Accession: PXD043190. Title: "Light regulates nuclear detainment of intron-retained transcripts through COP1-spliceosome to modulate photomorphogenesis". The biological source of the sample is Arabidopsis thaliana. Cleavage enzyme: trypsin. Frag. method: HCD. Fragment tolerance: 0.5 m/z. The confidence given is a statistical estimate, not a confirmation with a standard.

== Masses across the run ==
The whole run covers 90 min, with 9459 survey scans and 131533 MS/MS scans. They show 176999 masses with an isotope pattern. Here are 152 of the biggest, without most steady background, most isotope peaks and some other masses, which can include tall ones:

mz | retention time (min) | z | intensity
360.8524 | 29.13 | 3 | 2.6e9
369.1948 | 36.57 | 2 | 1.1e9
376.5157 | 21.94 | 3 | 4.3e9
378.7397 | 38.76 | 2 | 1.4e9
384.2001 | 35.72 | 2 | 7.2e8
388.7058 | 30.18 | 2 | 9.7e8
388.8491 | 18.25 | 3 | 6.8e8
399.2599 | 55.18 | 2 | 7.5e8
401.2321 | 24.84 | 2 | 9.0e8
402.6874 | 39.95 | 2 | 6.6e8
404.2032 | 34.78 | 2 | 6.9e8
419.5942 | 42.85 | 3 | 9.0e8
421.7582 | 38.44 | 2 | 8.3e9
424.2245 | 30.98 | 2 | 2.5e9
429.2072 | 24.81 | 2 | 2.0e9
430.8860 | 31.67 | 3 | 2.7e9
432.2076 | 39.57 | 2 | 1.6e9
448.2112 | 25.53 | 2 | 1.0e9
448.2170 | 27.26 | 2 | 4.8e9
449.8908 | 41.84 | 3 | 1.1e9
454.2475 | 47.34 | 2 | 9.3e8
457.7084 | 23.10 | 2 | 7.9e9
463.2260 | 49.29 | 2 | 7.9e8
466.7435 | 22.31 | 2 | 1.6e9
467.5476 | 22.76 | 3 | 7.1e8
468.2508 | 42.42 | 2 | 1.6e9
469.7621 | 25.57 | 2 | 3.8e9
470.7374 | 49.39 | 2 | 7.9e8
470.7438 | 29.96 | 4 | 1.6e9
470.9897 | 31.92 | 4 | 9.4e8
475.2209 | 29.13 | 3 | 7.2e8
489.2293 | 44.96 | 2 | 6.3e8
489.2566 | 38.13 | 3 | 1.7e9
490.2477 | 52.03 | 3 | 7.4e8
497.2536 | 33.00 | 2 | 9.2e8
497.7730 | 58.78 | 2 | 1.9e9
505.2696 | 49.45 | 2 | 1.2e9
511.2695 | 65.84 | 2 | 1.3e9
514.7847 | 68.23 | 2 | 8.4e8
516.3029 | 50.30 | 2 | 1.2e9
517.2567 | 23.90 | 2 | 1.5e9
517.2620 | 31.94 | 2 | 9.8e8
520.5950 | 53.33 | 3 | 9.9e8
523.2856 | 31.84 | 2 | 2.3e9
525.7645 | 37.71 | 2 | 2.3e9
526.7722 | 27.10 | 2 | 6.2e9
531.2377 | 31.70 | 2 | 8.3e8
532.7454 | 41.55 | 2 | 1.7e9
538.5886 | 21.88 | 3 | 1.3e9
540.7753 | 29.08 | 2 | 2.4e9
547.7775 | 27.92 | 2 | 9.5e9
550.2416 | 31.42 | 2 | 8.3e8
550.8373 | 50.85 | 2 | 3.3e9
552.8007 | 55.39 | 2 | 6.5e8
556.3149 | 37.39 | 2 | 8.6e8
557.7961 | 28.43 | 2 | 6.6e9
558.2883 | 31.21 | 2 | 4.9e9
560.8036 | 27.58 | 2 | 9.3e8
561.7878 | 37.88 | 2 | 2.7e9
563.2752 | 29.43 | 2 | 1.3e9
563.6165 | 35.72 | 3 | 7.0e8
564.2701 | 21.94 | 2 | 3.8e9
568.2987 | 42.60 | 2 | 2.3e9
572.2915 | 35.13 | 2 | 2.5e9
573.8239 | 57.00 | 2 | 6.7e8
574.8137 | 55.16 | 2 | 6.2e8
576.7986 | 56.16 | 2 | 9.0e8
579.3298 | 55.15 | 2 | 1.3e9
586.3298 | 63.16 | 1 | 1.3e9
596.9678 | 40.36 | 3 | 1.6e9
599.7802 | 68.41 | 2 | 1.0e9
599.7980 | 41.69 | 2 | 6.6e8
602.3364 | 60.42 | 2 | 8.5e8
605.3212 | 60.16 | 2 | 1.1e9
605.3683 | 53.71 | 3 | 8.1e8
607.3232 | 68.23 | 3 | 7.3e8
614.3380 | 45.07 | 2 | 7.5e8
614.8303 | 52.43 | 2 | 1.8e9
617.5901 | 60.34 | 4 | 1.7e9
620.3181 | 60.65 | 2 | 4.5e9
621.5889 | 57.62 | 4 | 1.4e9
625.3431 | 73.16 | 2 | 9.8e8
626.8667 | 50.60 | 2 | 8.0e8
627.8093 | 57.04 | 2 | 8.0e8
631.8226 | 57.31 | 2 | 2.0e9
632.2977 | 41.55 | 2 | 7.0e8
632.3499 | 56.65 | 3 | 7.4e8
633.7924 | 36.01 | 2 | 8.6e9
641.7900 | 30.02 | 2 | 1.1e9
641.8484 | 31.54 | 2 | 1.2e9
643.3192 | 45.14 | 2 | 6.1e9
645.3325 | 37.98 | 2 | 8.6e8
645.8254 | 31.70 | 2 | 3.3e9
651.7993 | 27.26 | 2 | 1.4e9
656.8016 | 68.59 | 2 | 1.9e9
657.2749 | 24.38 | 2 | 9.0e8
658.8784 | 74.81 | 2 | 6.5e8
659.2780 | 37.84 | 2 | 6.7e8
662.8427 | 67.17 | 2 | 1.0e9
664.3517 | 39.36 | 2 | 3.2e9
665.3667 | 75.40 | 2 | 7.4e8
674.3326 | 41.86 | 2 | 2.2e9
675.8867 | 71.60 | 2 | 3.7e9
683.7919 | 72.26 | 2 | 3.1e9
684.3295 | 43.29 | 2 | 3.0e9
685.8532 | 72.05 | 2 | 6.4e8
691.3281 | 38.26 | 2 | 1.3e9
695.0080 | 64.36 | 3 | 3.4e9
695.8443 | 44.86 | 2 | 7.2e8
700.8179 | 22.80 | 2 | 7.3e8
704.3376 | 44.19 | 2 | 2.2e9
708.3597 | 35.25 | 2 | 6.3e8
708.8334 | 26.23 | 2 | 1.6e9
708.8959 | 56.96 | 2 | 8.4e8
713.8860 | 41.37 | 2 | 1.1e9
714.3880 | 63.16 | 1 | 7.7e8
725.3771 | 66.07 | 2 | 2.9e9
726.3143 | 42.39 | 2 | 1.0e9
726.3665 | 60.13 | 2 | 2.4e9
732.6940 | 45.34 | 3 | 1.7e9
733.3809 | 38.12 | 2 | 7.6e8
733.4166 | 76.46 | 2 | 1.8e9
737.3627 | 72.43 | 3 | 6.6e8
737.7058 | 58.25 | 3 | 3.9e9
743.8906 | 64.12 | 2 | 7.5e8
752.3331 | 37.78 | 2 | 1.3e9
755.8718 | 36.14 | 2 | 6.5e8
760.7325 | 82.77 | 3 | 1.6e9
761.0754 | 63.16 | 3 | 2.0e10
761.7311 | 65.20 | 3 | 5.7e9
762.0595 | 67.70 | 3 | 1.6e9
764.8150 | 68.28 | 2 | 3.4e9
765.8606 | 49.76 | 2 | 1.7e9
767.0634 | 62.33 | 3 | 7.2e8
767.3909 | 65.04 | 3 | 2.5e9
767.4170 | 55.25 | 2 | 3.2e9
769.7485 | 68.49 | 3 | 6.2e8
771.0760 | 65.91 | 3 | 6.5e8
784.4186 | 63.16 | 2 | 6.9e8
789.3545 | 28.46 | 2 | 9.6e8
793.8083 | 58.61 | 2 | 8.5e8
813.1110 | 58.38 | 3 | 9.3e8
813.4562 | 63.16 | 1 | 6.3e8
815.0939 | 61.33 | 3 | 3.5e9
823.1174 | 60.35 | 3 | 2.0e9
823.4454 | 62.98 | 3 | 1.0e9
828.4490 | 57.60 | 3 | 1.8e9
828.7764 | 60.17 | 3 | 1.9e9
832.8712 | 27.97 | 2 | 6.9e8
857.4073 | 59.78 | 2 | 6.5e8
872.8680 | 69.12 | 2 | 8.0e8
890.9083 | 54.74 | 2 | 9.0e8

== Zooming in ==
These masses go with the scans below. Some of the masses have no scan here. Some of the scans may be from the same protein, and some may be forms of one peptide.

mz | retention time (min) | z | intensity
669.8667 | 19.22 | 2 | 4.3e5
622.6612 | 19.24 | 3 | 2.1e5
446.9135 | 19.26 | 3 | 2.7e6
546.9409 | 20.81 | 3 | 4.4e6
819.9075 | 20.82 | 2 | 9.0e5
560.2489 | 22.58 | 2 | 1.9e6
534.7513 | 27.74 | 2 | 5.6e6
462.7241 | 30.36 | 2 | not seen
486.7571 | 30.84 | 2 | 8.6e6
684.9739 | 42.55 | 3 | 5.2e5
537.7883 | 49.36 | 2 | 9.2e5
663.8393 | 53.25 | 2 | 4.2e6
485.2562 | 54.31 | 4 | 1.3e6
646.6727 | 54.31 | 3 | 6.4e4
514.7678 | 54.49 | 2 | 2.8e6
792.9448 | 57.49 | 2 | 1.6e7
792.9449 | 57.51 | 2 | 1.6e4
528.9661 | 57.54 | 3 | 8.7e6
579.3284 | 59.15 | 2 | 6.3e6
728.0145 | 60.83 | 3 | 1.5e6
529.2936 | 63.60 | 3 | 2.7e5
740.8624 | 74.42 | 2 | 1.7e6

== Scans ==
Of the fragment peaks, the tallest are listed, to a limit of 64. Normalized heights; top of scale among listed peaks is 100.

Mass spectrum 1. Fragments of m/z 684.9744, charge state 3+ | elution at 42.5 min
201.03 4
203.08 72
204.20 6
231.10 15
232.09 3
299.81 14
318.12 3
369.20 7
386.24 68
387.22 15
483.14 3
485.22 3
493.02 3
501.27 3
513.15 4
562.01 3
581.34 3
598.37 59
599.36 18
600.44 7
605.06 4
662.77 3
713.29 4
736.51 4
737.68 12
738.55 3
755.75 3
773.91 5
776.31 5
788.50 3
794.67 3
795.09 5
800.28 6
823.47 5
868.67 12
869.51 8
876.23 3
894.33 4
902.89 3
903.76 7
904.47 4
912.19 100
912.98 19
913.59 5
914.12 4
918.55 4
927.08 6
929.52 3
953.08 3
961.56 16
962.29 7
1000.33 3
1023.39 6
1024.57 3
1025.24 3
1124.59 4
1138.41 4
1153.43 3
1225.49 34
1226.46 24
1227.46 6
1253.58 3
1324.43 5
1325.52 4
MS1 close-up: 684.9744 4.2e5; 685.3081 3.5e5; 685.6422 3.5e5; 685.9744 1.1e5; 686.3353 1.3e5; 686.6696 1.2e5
Marked peaks: y3 386.24; y4 501.27; y5 598.37; y5++ 299.81; y6 713.29; y7 800.28; y8 929.52; y9 1000.33; y13++ 737.68; y14++ 795.09; y15++ 868.67; y16++ 912.19; y17++ 961.56; b2 231.10; b3 318.12; b6 736.51; b10 1124.59; b11 1253.58; y4-H2O 483.14; y5-NH3 581.34; a2 203.08; y3 iso1 387.22; y5 iso1 599.36
Proposed peptide: MVSFDRPGYAESDPDPNR
How sure: 0.99
Source protein: At2g36290 (At2g36290, Q84VY8)

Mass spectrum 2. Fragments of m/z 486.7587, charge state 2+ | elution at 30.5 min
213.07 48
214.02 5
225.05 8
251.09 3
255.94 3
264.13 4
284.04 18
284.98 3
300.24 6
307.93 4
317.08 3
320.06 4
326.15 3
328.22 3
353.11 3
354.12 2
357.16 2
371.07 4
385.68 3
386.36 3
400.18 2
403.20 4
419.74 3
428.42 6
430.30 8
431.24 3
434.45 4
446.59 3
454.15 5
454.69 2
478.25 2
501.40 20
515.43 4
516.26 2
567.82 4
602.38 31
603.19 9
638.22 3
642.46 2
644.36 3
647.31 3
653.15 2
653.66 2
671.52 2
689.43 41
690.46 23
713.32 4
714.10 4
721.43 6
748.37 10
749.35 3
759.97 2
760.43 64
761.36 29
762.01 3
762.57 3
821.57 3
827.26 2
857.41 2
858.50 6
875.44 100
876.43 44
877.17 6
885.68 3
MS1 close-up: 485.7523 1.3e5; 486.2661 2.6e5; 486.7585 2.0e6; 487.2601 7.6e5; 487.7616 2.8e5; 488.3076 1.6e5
Marked peaks: y3 403.20; y5 602.38; y6 689.43; y7 760.43; y8 875.44; b2 213.07; b3 284.04; b4 371.07; y8-H2O 857.41; b4-H2O 353.11; y5 iso1 603.19; y6 iso1 690.46; y7 iso1 761.36; y8 iso1 876.43
Proposed peptide: PDASAKLDR
How sure: 0.99
Source protein: Protein REDUCED CHLOROPLAST COVERAGE 2 (REC2, F4JKH6)

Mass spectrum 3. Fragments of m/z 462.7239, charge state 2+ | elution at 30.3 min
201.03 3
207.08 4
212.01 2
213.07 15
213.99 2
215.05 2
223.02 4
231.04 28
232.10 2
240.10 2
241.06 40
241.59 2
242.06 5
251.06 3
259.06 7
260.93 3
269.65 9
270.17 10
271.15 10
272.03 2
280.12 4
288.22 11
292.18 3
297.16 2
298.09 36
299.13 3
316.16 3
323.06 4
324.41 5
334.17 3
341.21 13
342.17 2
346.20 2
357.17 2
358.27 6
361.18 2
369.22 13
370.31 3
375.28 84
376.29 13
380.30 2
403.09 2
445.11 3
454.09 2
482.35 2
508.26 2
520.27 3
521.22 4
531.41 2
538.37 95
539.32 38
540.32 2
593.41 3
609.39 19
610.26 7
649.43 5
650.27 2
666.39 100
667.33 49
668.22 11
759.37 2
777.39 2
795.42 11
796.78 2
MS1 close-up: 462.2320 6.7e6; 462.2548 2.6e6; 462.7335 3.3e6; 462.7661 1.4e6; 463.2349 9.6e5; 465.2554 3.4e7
Marked peaks: y2 288.22; y3 375.28; y4 538.37; y4++ 269.65; y5 609.39; y6 666.39; y7 795.42; b2 259.06; b3 316.16; y2-NH3 271.15; y3-H2O 357.17; y3-NH3 358.27; y4-H2O 520.27; y4-NH3 521.22; y6-NH3 649.43; b2-H2O 241.06; b3-H2O 298.09; b4-H2O 369.22; a2 231.04; b4-H2O iso1 370.31; y3 iso1 376.29; y4 iso1 539.32; y5 iso1 610.26; y6-NH3 iso1 650.27; y6 iso1 667.33
Proposed peptide: EEGAYSLR
How sure: 0.99
Source protein: Protein WHAT'S THIS FACTOR 1 homolog, chloroplastic (At4g01037, A0MFS5)

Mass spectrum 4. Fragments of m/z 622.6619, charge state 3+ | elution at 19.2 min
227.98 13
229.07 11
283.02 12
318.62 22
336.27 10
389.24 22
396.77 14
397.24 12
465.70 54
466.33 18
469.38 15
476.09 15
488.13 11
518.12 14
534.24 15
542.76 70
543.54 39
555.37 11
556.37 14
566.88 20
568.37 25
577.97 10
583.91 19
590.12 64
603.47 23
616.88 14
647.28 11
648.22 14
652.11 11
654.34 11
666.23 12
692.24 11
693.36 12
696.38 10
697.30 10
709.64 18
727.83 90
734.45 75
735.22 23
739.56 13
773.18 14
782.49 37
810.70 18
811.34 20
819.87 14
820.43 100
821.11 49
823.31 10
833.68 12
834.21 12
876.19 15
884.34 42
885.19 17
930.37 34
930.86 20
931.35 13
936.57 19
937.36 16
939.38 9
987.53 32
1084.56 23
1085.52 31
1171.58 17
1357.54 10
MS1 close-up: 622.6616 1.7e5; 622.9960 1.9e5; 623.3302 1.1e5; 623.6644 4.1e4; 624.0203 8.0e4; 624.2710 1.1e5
Marked peaks: y3 389.24; y5 647.28; y6 734.45; y8 930.37; y8++ 465.70; y9 987.53; y10 1084.56; y10++ 542.76; y11 1171.58; y14++ 727.83; y16++ 819.87; y17++ 884.34; y17+++ 590.12; b8 782.49; b10 936.57; b12++ 566.88; b15++ 739.56; parent-H2O+++ 616.88
Proposed peptide: VKGKPGQSPGPVSEENQK
How sure: 0.99
Source protein: Protein REDUCED CHLOROPLAST COVERAGE 2 (REC2, F4JKH6)

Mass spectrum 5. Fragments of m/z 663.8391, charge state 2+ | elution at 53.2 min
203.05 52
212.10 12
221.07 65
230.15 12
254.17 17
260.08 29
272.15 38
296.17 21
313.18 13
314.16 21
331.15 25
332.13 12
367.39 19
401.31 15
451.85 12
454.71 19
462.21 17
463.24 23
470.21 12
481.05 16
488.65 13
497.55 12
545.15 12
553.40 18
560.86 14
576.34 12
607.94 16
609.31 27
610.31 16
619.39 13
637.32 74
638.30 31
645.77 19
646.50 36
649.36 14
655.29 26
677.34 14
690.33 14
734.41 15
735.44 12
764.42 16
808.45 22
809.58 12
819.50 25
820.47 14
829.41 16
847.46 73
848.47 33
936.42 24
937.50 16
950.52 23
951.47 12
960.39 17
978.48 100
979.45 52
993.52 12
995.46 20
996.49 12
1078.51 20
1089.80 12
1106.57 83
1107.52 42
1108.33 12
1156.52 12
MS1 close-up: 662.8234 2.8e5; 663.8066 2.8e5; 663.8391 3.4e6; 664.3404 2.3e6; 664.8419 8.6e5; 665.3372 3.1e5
Marked peaks: nothing assigned
Proposed peptide: none found

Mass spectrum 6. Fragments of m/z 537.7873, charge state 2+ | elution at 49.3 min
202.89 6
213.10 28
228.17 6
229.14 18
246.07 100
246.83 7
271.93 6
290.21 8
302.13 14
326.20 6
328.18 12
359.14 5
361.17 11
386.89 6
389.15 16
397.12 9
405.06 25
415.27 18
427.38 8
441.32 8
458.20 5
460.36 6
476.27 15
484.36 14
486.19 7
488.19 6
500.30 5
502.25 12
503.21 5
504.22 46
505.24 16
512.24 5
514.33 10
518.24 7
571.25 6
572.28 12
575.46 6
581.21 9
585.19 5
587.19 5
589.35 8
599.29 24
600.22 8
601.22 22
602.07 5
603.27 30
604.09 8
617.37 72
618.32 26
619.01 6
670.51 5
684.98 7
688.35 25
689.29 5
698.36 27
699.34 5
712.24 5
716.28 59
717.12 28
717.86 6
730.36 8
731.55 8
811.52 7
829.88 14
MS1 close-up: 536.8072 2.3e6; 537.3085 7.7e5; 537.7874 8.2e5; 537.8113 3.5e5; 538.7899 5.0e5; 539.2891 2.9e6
Marked peaks: y2 246.07; y3 359.14; y4 458.20; b2 213.10; b3 328.18; b4 415.27; b5 502.25; b6 617.37; b7 716.28; y2-H2O 228.17; y2-NH3 229.14; y4-NH3 441.32; y7-NH3 730.36; b4-H2O 397.12; b5-H2O 484.36; b6-H2O 599.29; b7-H2O 698.36; b8-H2O 811.52; b5 iso1 503.21; b6-H2O iso1 600.22; b6 iso1 618.32; b7-H2O iso1 699.34; b7 iso1 717.12
Proposed peptide: VIDSSDVIVQ
How sure: 0.99
Source protein: Nuclear/nucleolar GTPase 2 (NUG2, Q9C923)

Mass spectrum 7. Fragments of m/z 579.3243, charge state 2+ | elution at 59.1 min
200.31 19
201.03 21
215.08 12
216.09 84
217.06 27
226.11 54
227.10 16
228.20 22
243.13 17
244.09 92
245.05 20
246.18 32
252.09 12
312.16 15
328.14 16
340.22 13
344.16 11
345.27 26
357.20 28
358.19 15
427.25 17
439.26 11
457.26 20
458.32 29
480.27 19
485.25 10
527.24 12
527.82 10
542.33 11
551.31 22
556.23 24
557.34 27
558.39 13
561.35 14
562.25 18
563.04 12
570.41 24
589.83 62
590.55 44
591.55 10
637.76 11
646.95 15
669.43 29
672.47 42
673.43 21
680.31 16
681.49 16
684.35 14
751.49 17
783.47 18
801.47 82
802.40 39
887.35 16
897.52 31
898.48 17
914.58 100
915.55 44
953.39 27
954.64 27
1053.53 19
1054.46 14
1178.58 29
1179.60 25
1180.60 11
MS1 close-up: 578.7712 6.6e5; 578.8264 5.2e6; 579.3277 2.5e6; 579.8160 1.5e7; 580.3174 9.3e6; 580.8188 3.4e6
Marked peaks: y2 246.18; y3 345.27; y4 458.32; y5 557.34; y6 672.47; y7 801.47; y8 914.58; b2 244.09; b3 357.20; y2-H2O 228.20; y7-H2O 783.47; y8-NH3 897.52; b2-H2O 226.11; b3-NH3 340.22; a2 216.09; parent-H2O++ 570.41; y5 iso1 558.39; y6 iso1 673.43; y7 iso1 802.40; y8-NH3 iso1 898.48; y8 iso1 915.55
Proposed peptide: NELEDVLVVK
How sure: 0.99
Source protein: Protein WHAT'S THIS FACTOR 1 homolog, chloroplastic (At4g01037, A0MFS5)

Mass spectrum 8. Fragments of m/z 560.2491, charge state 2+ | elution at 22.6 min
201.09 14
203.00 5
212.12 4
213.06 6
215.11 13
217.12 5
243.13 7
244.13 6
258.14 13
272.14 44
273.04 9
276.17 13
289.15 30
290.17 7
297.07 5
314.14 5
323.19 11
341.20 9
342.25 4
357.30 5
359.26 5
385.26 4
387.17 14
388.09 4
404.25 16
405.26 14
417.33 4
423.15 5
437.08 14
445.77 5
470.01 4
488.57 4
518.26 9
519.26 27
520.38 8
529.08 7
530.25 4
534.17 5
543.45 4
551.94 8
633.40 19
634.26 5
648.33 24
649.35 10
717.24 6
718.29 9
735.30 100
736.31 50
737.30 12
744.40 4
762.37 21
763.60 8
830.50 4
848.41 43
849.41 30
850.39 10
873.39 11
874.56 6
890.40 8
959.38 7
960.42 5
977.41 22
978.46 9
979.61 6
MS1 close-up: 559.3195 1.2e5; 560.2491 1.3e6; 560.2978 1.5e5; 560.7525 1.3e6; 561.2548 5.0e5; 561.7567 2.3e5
Marked peaks: y2 289.15; y3 404.25; y4 519.26; y5 648.33; y6 735.30; y7 848.41; y8 977.41; b3 272.14; b4 385.26; y3-NH3 387.17; y6-H2O 717.24; y6-NH3 718.29; y8-H2O 959.38; a4 357.30; y3-NH3 iso1 388.09; y4 iso1 520.38; y5 iso1 649.35; y6 iso1 736.31; y8 iso1 978.46
Proposed peptide: AAELSEDDNR
How sure: 0.99
Source protein: Protein WHAT'S THIS FACTOR 1 homolog, chloroplastic (At4g01037, A0MFS5)

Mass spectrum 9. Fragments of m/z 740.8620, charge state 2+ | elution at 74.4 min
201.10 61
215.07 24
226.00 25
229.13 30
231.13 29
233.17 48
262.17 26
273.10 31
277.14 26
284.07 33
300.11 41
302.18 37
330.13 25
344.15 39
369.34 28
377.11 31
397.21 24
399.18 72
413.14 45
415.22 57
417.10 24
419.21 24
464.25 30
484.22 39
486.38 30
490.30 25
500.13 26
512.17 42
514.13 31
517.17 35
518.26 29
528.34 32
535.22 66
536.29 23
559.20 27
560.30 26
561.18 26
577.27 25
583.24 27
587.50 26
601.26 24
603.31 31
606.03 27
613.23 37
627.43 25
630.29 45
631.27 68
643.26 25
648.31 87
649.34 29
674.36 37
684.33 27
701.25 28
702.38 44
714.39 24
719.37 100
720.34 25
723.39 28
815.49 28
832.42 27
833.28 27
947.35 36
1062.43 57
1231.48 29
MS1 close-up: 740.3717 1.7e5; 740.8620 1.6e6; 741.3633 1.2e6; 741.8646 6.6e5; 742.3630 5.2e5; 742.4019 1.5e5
Marked peaks: y2 233.17; y4 419.21; y6 649.34; b3 273.10; b5 535.22; b6 648.31; b7 719.37; b8 832.42; b9 947.35; b10 1062.43; y2-H2O 215.07; b5-H2O 517.17; b6-H2O 630.29; b7-H2O 701.25; b12-NH3 1231.48; b6-NH3 or y6-H2O 631.27; b8-NH3 or y8-H2O 815.49; b5 iso1 536.29; b7 iso1 720.34
Proposed peptide: ASNFDIALDDVSIT
How sure: 0.99
Source protein: Prohibitin-2, mitochondrial (PHB2, Q9ZNT7)

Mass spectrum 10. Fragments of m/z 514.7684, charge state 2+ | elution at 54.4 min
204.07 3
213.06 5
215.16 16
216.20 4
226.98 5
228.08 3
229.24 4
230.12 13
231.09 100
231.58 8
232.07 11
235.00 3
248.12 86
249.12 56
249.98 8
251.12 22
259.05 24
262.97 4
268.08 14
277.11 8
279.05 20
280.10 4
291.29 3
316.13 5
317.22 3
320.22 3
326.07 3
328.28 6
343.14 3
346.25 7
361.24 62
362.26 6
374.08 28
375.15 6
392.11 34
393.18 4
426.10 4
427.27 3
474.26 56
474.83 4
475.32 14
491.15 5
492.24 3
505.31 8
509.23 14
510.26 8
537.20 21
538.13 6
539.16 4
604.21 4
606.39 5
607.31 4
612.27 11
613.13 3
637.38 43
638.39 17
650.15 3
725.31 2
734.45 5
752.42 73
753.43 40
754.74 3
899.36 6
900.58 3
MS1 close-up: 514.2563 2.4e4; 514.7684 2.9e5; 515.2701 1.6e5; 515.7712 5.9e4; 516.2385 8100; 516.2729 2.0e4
Marked peaks: y2 248.12; y3 361.24; y4 474.26; y5 637.38; y6 752.42; b2 277.11; b3 392.11; y2-H2O 230.12; y2-NH3 231.09; y6-H2O 734.45; b2-H2O 259.05; b3-H2O 374.08; b4-H2O 537.20; y3 iso1 362.26; b3 iso1 393.18; b4-H2O iso1 538.13; y5 iso1 638.39; y6 iso1 753.43
Proposed peptide: EFDYLITK
How sure: 0.99
Source protein: Glutamate--tRNA ligase, cytoplasmic (At5g26710, O82462)

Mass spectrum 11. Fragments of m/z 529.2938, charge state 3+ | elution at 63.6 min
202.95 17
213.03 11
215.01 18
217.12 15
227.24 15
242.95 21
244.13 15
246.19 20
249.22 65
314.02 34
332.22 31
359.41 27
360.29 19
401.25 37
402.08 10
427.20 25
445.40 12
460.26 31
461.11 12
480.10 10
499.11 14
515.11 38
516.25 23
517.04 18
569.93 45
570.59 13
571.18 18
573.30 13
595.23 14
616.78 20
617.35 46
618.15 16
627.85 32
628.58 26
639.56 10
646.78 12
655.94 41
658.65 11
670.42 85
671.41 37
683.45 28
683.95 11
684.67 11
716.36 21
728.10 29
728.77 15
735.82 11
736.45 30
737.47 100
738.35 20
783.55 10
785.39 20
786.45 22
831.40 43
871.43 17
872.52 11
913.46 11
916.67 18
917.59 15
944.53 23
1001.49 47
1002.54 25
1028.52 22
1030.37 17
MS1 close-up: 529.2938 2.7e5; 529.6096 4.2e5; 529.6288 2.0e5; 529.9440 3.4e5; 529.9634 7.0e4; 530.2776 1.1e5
Marked peaks: y2 246.19; y3 359.41; y4 460.26; y5 573.30; y6 670.42; y7 785.39; y8 913.46; y9 1028.52; y9++ 515.11; y10++ 571.18; y11++ 627.85; y13++ 735.82; b2 202.95; b3 332.22; b7++ 401.25; b3-H2O 314.02; b4-H2O 427.20; y4 iso1 461.11; y6 iso1 671.41
Proposed peptide: N[Deamidated]SELIDKDPLTLVK
How sure: 0.95
Source protein: Protein WHAT'S THIS FACTOR 1 homolog, chloroplastic (At4g01037, A0MFS5)

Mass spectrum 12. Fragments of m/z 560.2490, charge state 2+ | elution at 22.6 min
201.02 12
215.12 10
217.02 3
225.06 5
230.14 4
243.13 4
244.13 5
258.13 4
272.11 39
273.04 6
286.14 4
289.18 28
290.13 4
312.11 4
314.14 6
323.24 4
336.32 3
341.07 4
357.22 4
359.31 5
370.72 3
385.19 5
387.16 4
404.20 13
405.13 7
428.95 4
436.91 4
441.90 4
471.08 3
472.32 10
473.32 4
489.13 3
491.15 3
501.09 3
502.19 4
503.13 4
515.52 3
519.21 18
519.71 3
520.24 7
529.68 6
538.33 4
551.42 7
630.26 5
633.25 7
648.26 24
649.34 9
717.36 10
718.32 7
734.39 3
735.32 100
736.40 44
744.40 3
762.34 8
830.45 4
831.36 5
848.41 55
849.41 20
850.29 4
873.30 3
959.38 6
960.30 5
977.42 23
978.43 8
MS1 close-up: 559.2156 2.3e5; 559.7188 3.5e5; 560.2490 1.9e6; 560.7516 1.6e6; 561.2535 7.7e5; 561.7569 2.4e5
Same precursor as scan 8 and at about the same time. Shared peaks include that scan's b4, y2, y3, y4, y5, y6, y7 and y8.
Marked peaks: y2 289.18; y3 404.20; y4 519.21; y5 648.26; y6 735.32; y7 848.41; y8 977.42; b3 272.11; b4 385.19; b5 472.32; y3-NH3 387.16; y4-NH3 502.19; y5-H2O 630.26; y6-H2O 717.36; y7-H2O 830.45; y8-H2O 959.38; a3 244.13; a4 357.22; b5 iso1 473.32; y5 iso1 649.34; y6 iso1 736.40; y7 iso1 849.41; y8 iso1 978.43
Proposed peptide: AAELSEDDNR
How sure: 0.99
Source protein: Protein WHAT'S THIS FACTOR 1 homolog, chloroplastic (At4g01037, A0MFS5)

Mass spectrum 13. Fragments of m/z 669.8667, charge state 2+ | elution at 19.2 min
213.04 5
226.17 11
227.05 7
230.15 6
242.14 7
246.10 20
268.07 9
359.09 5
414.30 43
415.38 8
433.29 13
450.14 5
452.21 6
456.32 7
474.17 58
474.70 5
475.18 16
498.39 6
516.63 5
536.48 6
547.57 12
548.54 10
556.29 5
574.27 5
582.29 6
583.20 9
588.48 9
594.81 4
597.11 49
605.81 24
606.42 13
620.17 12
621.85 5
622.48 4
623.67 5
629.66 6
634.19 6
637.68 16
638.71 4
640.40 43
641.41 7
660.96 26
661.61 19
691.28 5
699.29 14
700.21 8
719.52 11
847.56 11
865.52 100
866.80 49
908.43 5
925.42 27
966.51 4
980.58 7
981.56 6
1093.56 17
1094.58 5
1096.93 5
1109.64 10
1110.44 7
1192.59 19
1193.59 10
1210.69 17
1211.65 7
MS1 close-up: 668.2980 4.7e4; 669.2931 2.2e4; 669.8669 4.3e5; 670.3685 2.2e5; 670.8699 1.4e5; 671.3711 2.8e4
Marked peaks: y2 246.10; y4 414.30; y6 640.40; y8 865.52; y8++ 433.29; y9 980.58; y10 1109.64; y11 1210.69; y11++ 605.81; b2 230.15; b3 359.09; b4 474.17; b6 699.29; b8 925.42; b10 1093.56; b10++ 547.57; b11 1192.59; y6-H2O 622.48; y8-H2O 847.56; b2-NH3 213.04; b4-H2O 456.32; b8-NH3 908.43; b11++ or y11-H2O++ 597.11; parent-H2O++ 660.96; y4 iso1 415.38; y6 iso1 641.41; b6 iso1 700.21; b10 iso1 1094.58; y11 iso1 1211.65
Proposed peptide: KTEDPKPEPAVK
How sure: 0.99
Source protein: Protein REDUCED CHLOROPLAST COVERAGE 2 (REC2, F4JKH6)

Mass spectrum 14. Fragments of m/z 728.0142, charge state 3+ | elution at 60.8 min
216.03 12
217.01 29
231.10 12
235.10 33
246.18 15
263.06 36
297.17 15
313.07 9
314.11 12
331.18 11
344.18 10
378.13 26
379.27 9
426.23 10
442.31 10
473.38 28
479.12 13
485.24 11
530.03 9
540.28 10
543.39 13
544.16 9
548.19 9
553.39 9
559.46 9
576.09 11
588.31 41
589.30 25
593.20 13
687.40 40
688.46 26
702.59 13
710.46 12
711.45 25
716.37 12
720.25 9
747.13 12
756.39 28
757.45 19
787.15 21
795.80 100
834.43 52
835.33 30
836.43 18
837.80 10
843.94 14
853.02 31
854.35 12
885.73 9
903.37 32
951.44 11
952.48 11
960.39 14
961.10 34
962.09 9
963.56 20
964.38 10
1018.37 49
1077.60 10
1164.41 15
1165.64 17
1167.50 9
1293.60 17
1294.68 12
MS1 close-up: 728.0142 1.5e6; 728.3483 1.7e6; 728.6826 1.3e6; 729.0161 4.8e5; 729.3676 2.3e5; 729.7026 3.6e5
Marked peaks: y2 246.18; y4 473.38; y5 588.31; y6 687.40; y6++ 344.18; y7 834.43; y8 963.56; y9 1077.60; y11 1293.60; y12++ 711.45; y13++ 747.13; y14++ 795.80; b2 263.06; b3 378.13; b4 479.12; b5 593.20; b10++ 553.39; a2 235.10; y16++ or b16-H2O++ 903.37; b3 iso1 379.27; y7 iso1 835.33; y8 iso1 964.38; y11 iso1 1294.68
Proposed peptide: FDDTNPAKESNEFVDNLVK
How sure: 0.99
Source protein: Glutamate--tRNA ligase, cytoplasmic (At5g26710, O82462)

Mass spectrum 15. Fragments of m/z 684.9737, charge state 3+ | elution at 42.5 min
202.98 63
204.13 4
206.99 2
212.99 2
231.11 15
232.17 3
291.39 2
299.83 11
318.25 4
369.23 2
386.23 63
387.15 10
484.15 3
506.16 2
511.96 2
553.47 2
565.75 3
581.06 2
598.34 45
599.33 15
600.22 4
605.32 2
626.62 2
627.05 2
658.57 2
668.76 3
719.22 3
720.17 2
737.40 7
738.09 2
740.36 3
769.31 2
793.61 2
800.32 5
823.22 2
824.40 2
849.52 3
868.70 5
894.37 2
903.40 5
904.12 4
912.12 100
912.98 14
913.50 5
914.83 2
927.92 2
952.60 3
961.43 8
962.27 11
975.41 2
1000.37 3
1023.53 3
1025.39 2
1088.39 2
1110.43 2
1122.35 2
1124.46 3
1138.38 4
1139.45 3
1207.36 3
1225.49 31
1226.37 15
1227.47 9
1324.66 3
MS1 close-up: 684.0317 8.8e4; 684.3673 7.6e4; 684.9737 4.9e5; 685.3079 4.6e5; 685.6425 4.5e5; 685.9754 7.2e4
The same precursor as scan 1 and at about the same time. The peaks in common include scan 1's y5, y5++, y7, y9, y13++, y15++, y16++ and y17++.
Marked peaks: y3 386.23; y5 598.34; y5++ 299.83; y7 800.32; y9 1000.37; y13++ 737.40; y15++ 868.70; y16++ 912.12; y17++ 961.43; b2 231.11; b3 318.25; b10 1124.46; y4-NH3 484.15; y17-H2O++ 952.60; a2 202.98; y3 iso1 387.15; y5 iso1 599.33
Proposed peptide: MVSFDRPGYAESDPDPNR
How sure: 0.99
Source protein: At2g36290 (At2g36290, Q84VY8)

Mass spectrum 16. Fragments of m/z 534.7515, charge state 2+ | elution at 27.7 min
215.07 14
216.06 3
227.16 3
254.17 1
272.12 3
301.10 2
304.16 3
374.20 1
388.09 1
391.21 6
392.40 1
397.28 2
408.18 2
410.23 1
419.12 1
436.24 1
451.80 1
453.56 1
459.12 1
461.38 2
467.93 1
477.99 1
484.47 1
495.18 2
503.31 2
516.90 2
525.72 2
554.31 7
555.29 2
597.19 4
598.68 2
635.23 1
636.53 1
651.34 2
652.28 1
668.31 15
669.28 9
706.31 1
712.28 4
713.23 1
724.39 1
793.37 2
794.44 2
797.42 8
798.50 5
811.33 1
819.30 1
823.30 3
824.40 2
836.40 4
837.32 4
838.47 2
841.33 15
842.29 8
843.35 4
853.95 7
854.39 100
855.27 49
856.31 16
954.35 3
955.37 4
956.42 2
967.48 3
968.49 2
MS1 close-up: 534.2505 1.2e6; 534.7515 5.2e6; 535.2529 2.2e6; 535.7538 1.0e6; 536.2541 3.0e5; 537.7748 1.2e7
Marked peaks: y2 304.16; y3 391.21; y4 554.31; y5 668.31; y6 797.42; y7 854.39; y8 967.48; b2 215.07; b3 272.12; y7-H2O 836.40; y7-NH3 837.32; y3 iso1 392.40; y4 iso1 555.29; y5 iso1 669.28; y6 iso1 798.50; y7-NH3 iso1 838.47; y7 iso1 855.27; y8 iso1 968.49
Proposed peptide: TLGENYSER
How sure: 0.99
Source protein: Prohibitin-2, mitochondrial (PHB2, Q9ZNT7)

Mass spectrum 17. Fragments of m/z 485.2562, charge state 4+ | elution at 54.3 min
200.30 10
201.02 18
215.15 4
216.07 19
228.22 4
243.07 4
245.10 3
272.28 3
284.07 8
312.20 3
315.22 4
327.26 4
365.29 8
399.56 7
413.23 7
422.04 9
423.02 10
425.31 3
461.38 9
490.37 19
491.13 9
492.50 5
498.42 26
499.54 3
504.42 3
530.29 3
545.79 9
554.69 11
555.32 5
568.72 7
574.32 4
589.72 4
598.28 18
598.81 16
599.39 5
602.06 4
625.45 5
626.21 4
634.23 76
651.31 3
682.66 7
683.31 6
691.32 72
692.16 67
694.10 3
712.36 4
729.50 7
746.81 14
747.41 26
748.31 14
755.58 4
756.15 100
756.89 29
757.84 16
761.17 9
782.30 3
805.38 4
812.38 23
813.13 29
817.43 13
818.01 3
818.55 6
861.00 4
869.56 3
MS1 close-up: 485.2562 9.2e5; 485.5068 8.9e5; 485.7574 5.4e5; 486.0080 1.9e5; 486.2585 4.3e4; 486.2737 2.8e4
Marked peaks: y6 729.50; y6++ 365.29; y7++ 422.04; y8++ 490.37; y9++ 554.69; y10++ 598.28; y11+++ 423.02; y12++ 691.32; y12+++ 461.38; y13++ 756.15; y15++ 869.56; b2 201.02; b3 315.22; y9-H2O++ 545.79; y11++ or b12++ 634.23; y14++ or b8-H2O 812.38
Proposed peptide: VTNLEDASEHIGEVLRR
How sure: 0.99
Source protein: Nuclear/nucleolar GTPase 2 (NUG2, Q9C923)

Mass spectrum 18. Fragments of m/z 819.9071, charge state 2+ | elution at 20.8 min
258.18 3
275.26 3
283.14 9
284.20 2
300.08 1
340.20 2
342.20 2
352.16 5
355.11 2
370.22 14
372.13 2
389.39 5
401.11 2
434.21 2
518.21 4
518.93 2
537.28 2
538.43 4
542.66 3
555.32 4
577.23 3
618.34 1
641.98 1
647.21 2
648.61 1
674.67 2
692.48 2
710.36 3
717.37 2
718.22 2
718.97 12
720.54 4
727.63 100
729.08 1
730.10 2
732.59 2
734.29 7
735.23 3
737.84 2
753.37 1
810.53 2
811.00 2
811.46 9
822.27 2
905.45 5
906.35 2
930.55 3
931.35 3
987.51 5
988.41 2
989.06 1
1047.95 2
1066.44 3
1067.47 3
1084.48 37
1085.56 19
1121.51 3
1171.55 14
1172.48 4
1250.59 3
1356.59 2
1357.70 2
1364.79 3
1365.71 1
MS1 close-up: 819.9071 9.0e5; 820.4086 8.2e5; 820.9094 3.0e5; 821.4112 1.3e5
Compared with scan 4, the neutral mass is about 227.16 Da lighter. Recurring here: scan 4's y3, y6, y8, y9, y10, y10++, y11 and y14++. Moved by the same mass: that scan's b8 to 555.32 (b6 here).
Marked peaks: y2 275.26; y3 389.39; y4 518.21; y6 734.29; y8 930.55; y9 987.51; y10 1084.48; y10++ 542.66; y11 1171.55; y13 1356.59; y14++ 727.63; b3 283.14; b4 340.20; b6 555.32; b10 905.45; b12 1121.51; b13 1250.59; y2-NH3 258.18; y6-NH3 717.37; y10-H2O 1066.44; y10-NH3 1067.47; y11-H2O++ 577.23; b6-H2O 537.28; y6 iso1 735.23; b10 iso1 906.35; y9 iso1 988.41; y10 iso1 1085.56; y11 iso1 1172.48; y13 iso1 1357.70
Proposed peptide: GKPGQSPGPVSEENQK
How sure: 0.99
Source protein: Protein REDUCED CHLOROPLAST COVERAGE 2 (REC2, F4JKH6)

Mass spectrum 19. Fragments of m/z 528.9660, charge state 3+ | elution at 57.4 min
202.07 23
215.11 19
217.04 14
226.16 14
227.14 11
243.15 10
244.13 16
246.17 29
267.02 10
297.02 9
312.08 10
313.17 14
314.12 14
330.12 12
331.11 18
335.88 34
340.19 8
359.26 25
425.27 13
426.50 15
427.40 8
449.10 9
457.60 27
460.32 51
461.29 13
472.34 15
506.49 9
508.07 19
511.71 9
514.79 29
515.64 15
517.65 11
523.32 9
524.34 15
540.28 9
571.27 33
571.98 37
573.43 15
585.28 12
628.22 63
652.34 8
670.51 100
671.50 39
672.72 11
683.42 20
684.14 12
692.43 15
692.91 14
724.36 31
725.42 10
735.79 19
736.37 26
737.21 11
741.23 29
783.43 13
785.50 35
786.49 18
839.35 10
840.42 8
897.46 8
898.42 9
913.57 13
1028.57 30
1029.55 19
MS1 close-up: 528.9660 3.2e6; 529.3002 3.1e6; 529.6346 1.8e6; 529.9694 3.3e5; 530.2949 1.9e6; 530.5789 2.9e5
Compared with scan 11, this peptide measures about 0.98 Da lighter. Recurring here: scan 11's y4, y5, y7, y8, y9, y9++, y10++ and y11++.
Marked peaks: y2 246.17; y3 359.26; y4 460.32; y5 573.43; y6++ 335.88; y7 785.50; y8 913.57; y9 1028.57; y9++ 514.79; y10++ 571.27; y11++ 628.22; y12++ 692.43; y13++ 736.37; b2 202.07; b3 331.11; y6-H2O 652.34; b3-NH3 314.12; b5-NH3 540.28; b8-H2O 897.46; y6 or b12++ 670.51; y4 iso1 461.29; y7 iso1 786.49; y9 iso1 1029.55
Proposed peptide: NSELIDKDPLTLVK
How sure: 0.99
Source protein: Protein WHAT'S THIS FACTOR 1 homolog, chloroplastic (At4g01037, A0MFS5)

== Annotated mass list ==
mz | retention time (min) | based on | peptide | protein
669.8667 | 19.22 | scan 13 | KTEDPKPEPAVK | REC2
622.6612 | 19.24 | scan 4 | VKGKPGQSPGPVSEENQK | REC2
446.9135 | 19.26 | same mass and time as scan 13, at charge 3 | KTEDPKPEPAVK | REC2
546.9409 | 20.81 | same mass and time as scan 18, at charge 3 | GKPGQSPGPVSEENQK | REC2
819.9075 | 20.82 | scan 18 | GKPGQSPGPVSEENQK | REC2
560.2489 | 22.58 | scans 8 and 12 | AAELSEDDNR | At4g01037
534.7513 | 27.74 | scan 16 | TLGENYSER | PHB2
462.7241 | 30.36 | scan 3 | EEGAYSLR | At4g01037
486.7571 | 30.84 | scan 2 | PDASAKLDR | REC2
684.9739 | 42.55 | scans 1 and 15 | MVSFDRPGYAESDPDPNR | At2g36290 (Q84VY8)
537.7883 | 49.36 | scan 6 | VIDSSDVIVQ | NUG2
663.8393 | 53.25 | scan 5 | no label | -
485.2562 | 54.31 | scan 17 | VTNLEDASEHIGEVLRR | NUG2
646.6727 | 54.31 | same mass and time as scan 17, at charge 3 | VTNLEDASEHIGEVLRR | NUG2
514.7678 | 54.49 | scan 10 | EFDYLITK | At5g26710
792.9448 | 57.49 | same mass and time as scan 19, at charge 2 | NSELIDKDPLTLVK | At4g01037
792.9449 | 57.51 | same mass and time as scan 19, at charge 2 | NSELIDKDPLTLVK | At4g01037
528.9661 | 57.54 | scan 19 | NSELIDKDPLTLVK | At4g01037
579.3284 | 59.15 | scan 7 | NELEDVLVVK | At4g01037
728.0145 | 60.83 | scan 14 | FDDTNPAKESNEFVDNLVK | At5g26710
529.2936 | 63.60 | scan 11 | N[Deamidated]SELIDKDPLTLVK | At4g01037
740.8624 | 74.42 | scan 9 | ASNFDIALDDVSIT | PHB2

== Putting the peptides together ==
- Scans 2, 4, 13 and 18: 4 peptides of Protein REDUCED CHLOROPLAST COVERAGE 2 (REC2, F4JKH6). These scans cover residues 431-439, 604-615 and 1167-1184 of its 1819 residues.
- Scans 3, 7, 8, 11, 12 and 19: 4 peptides of Protein WHAT'S THIS FACTOR 1 homolog, chloroplastic (At4g01037, A0MFS5). These scans cover residues 147-154, 173-182, 249-258 and 387-400 of its 528 residues.
- Scans 6 and 17: 2 peptides of Nuclear/nucleolar GTPase 2 (NUG2, Q9C923). These scans cover residues 212-221 and 383-399 of its 576 residues.
- Scans 9 and 16: 2 peptides of Prohibitin-2, mitochondrial (PHB2, Q9ZNT7). These scans cover residues 118-126 and 167-180 of its 286 residues.
- Scans 10 and 14: 2 peptides of Glutamate--tRNA ligase, cytoplasmic (At5g26710, O82462). These scans cover residues 252-270 and 641-648 of its 719 residues.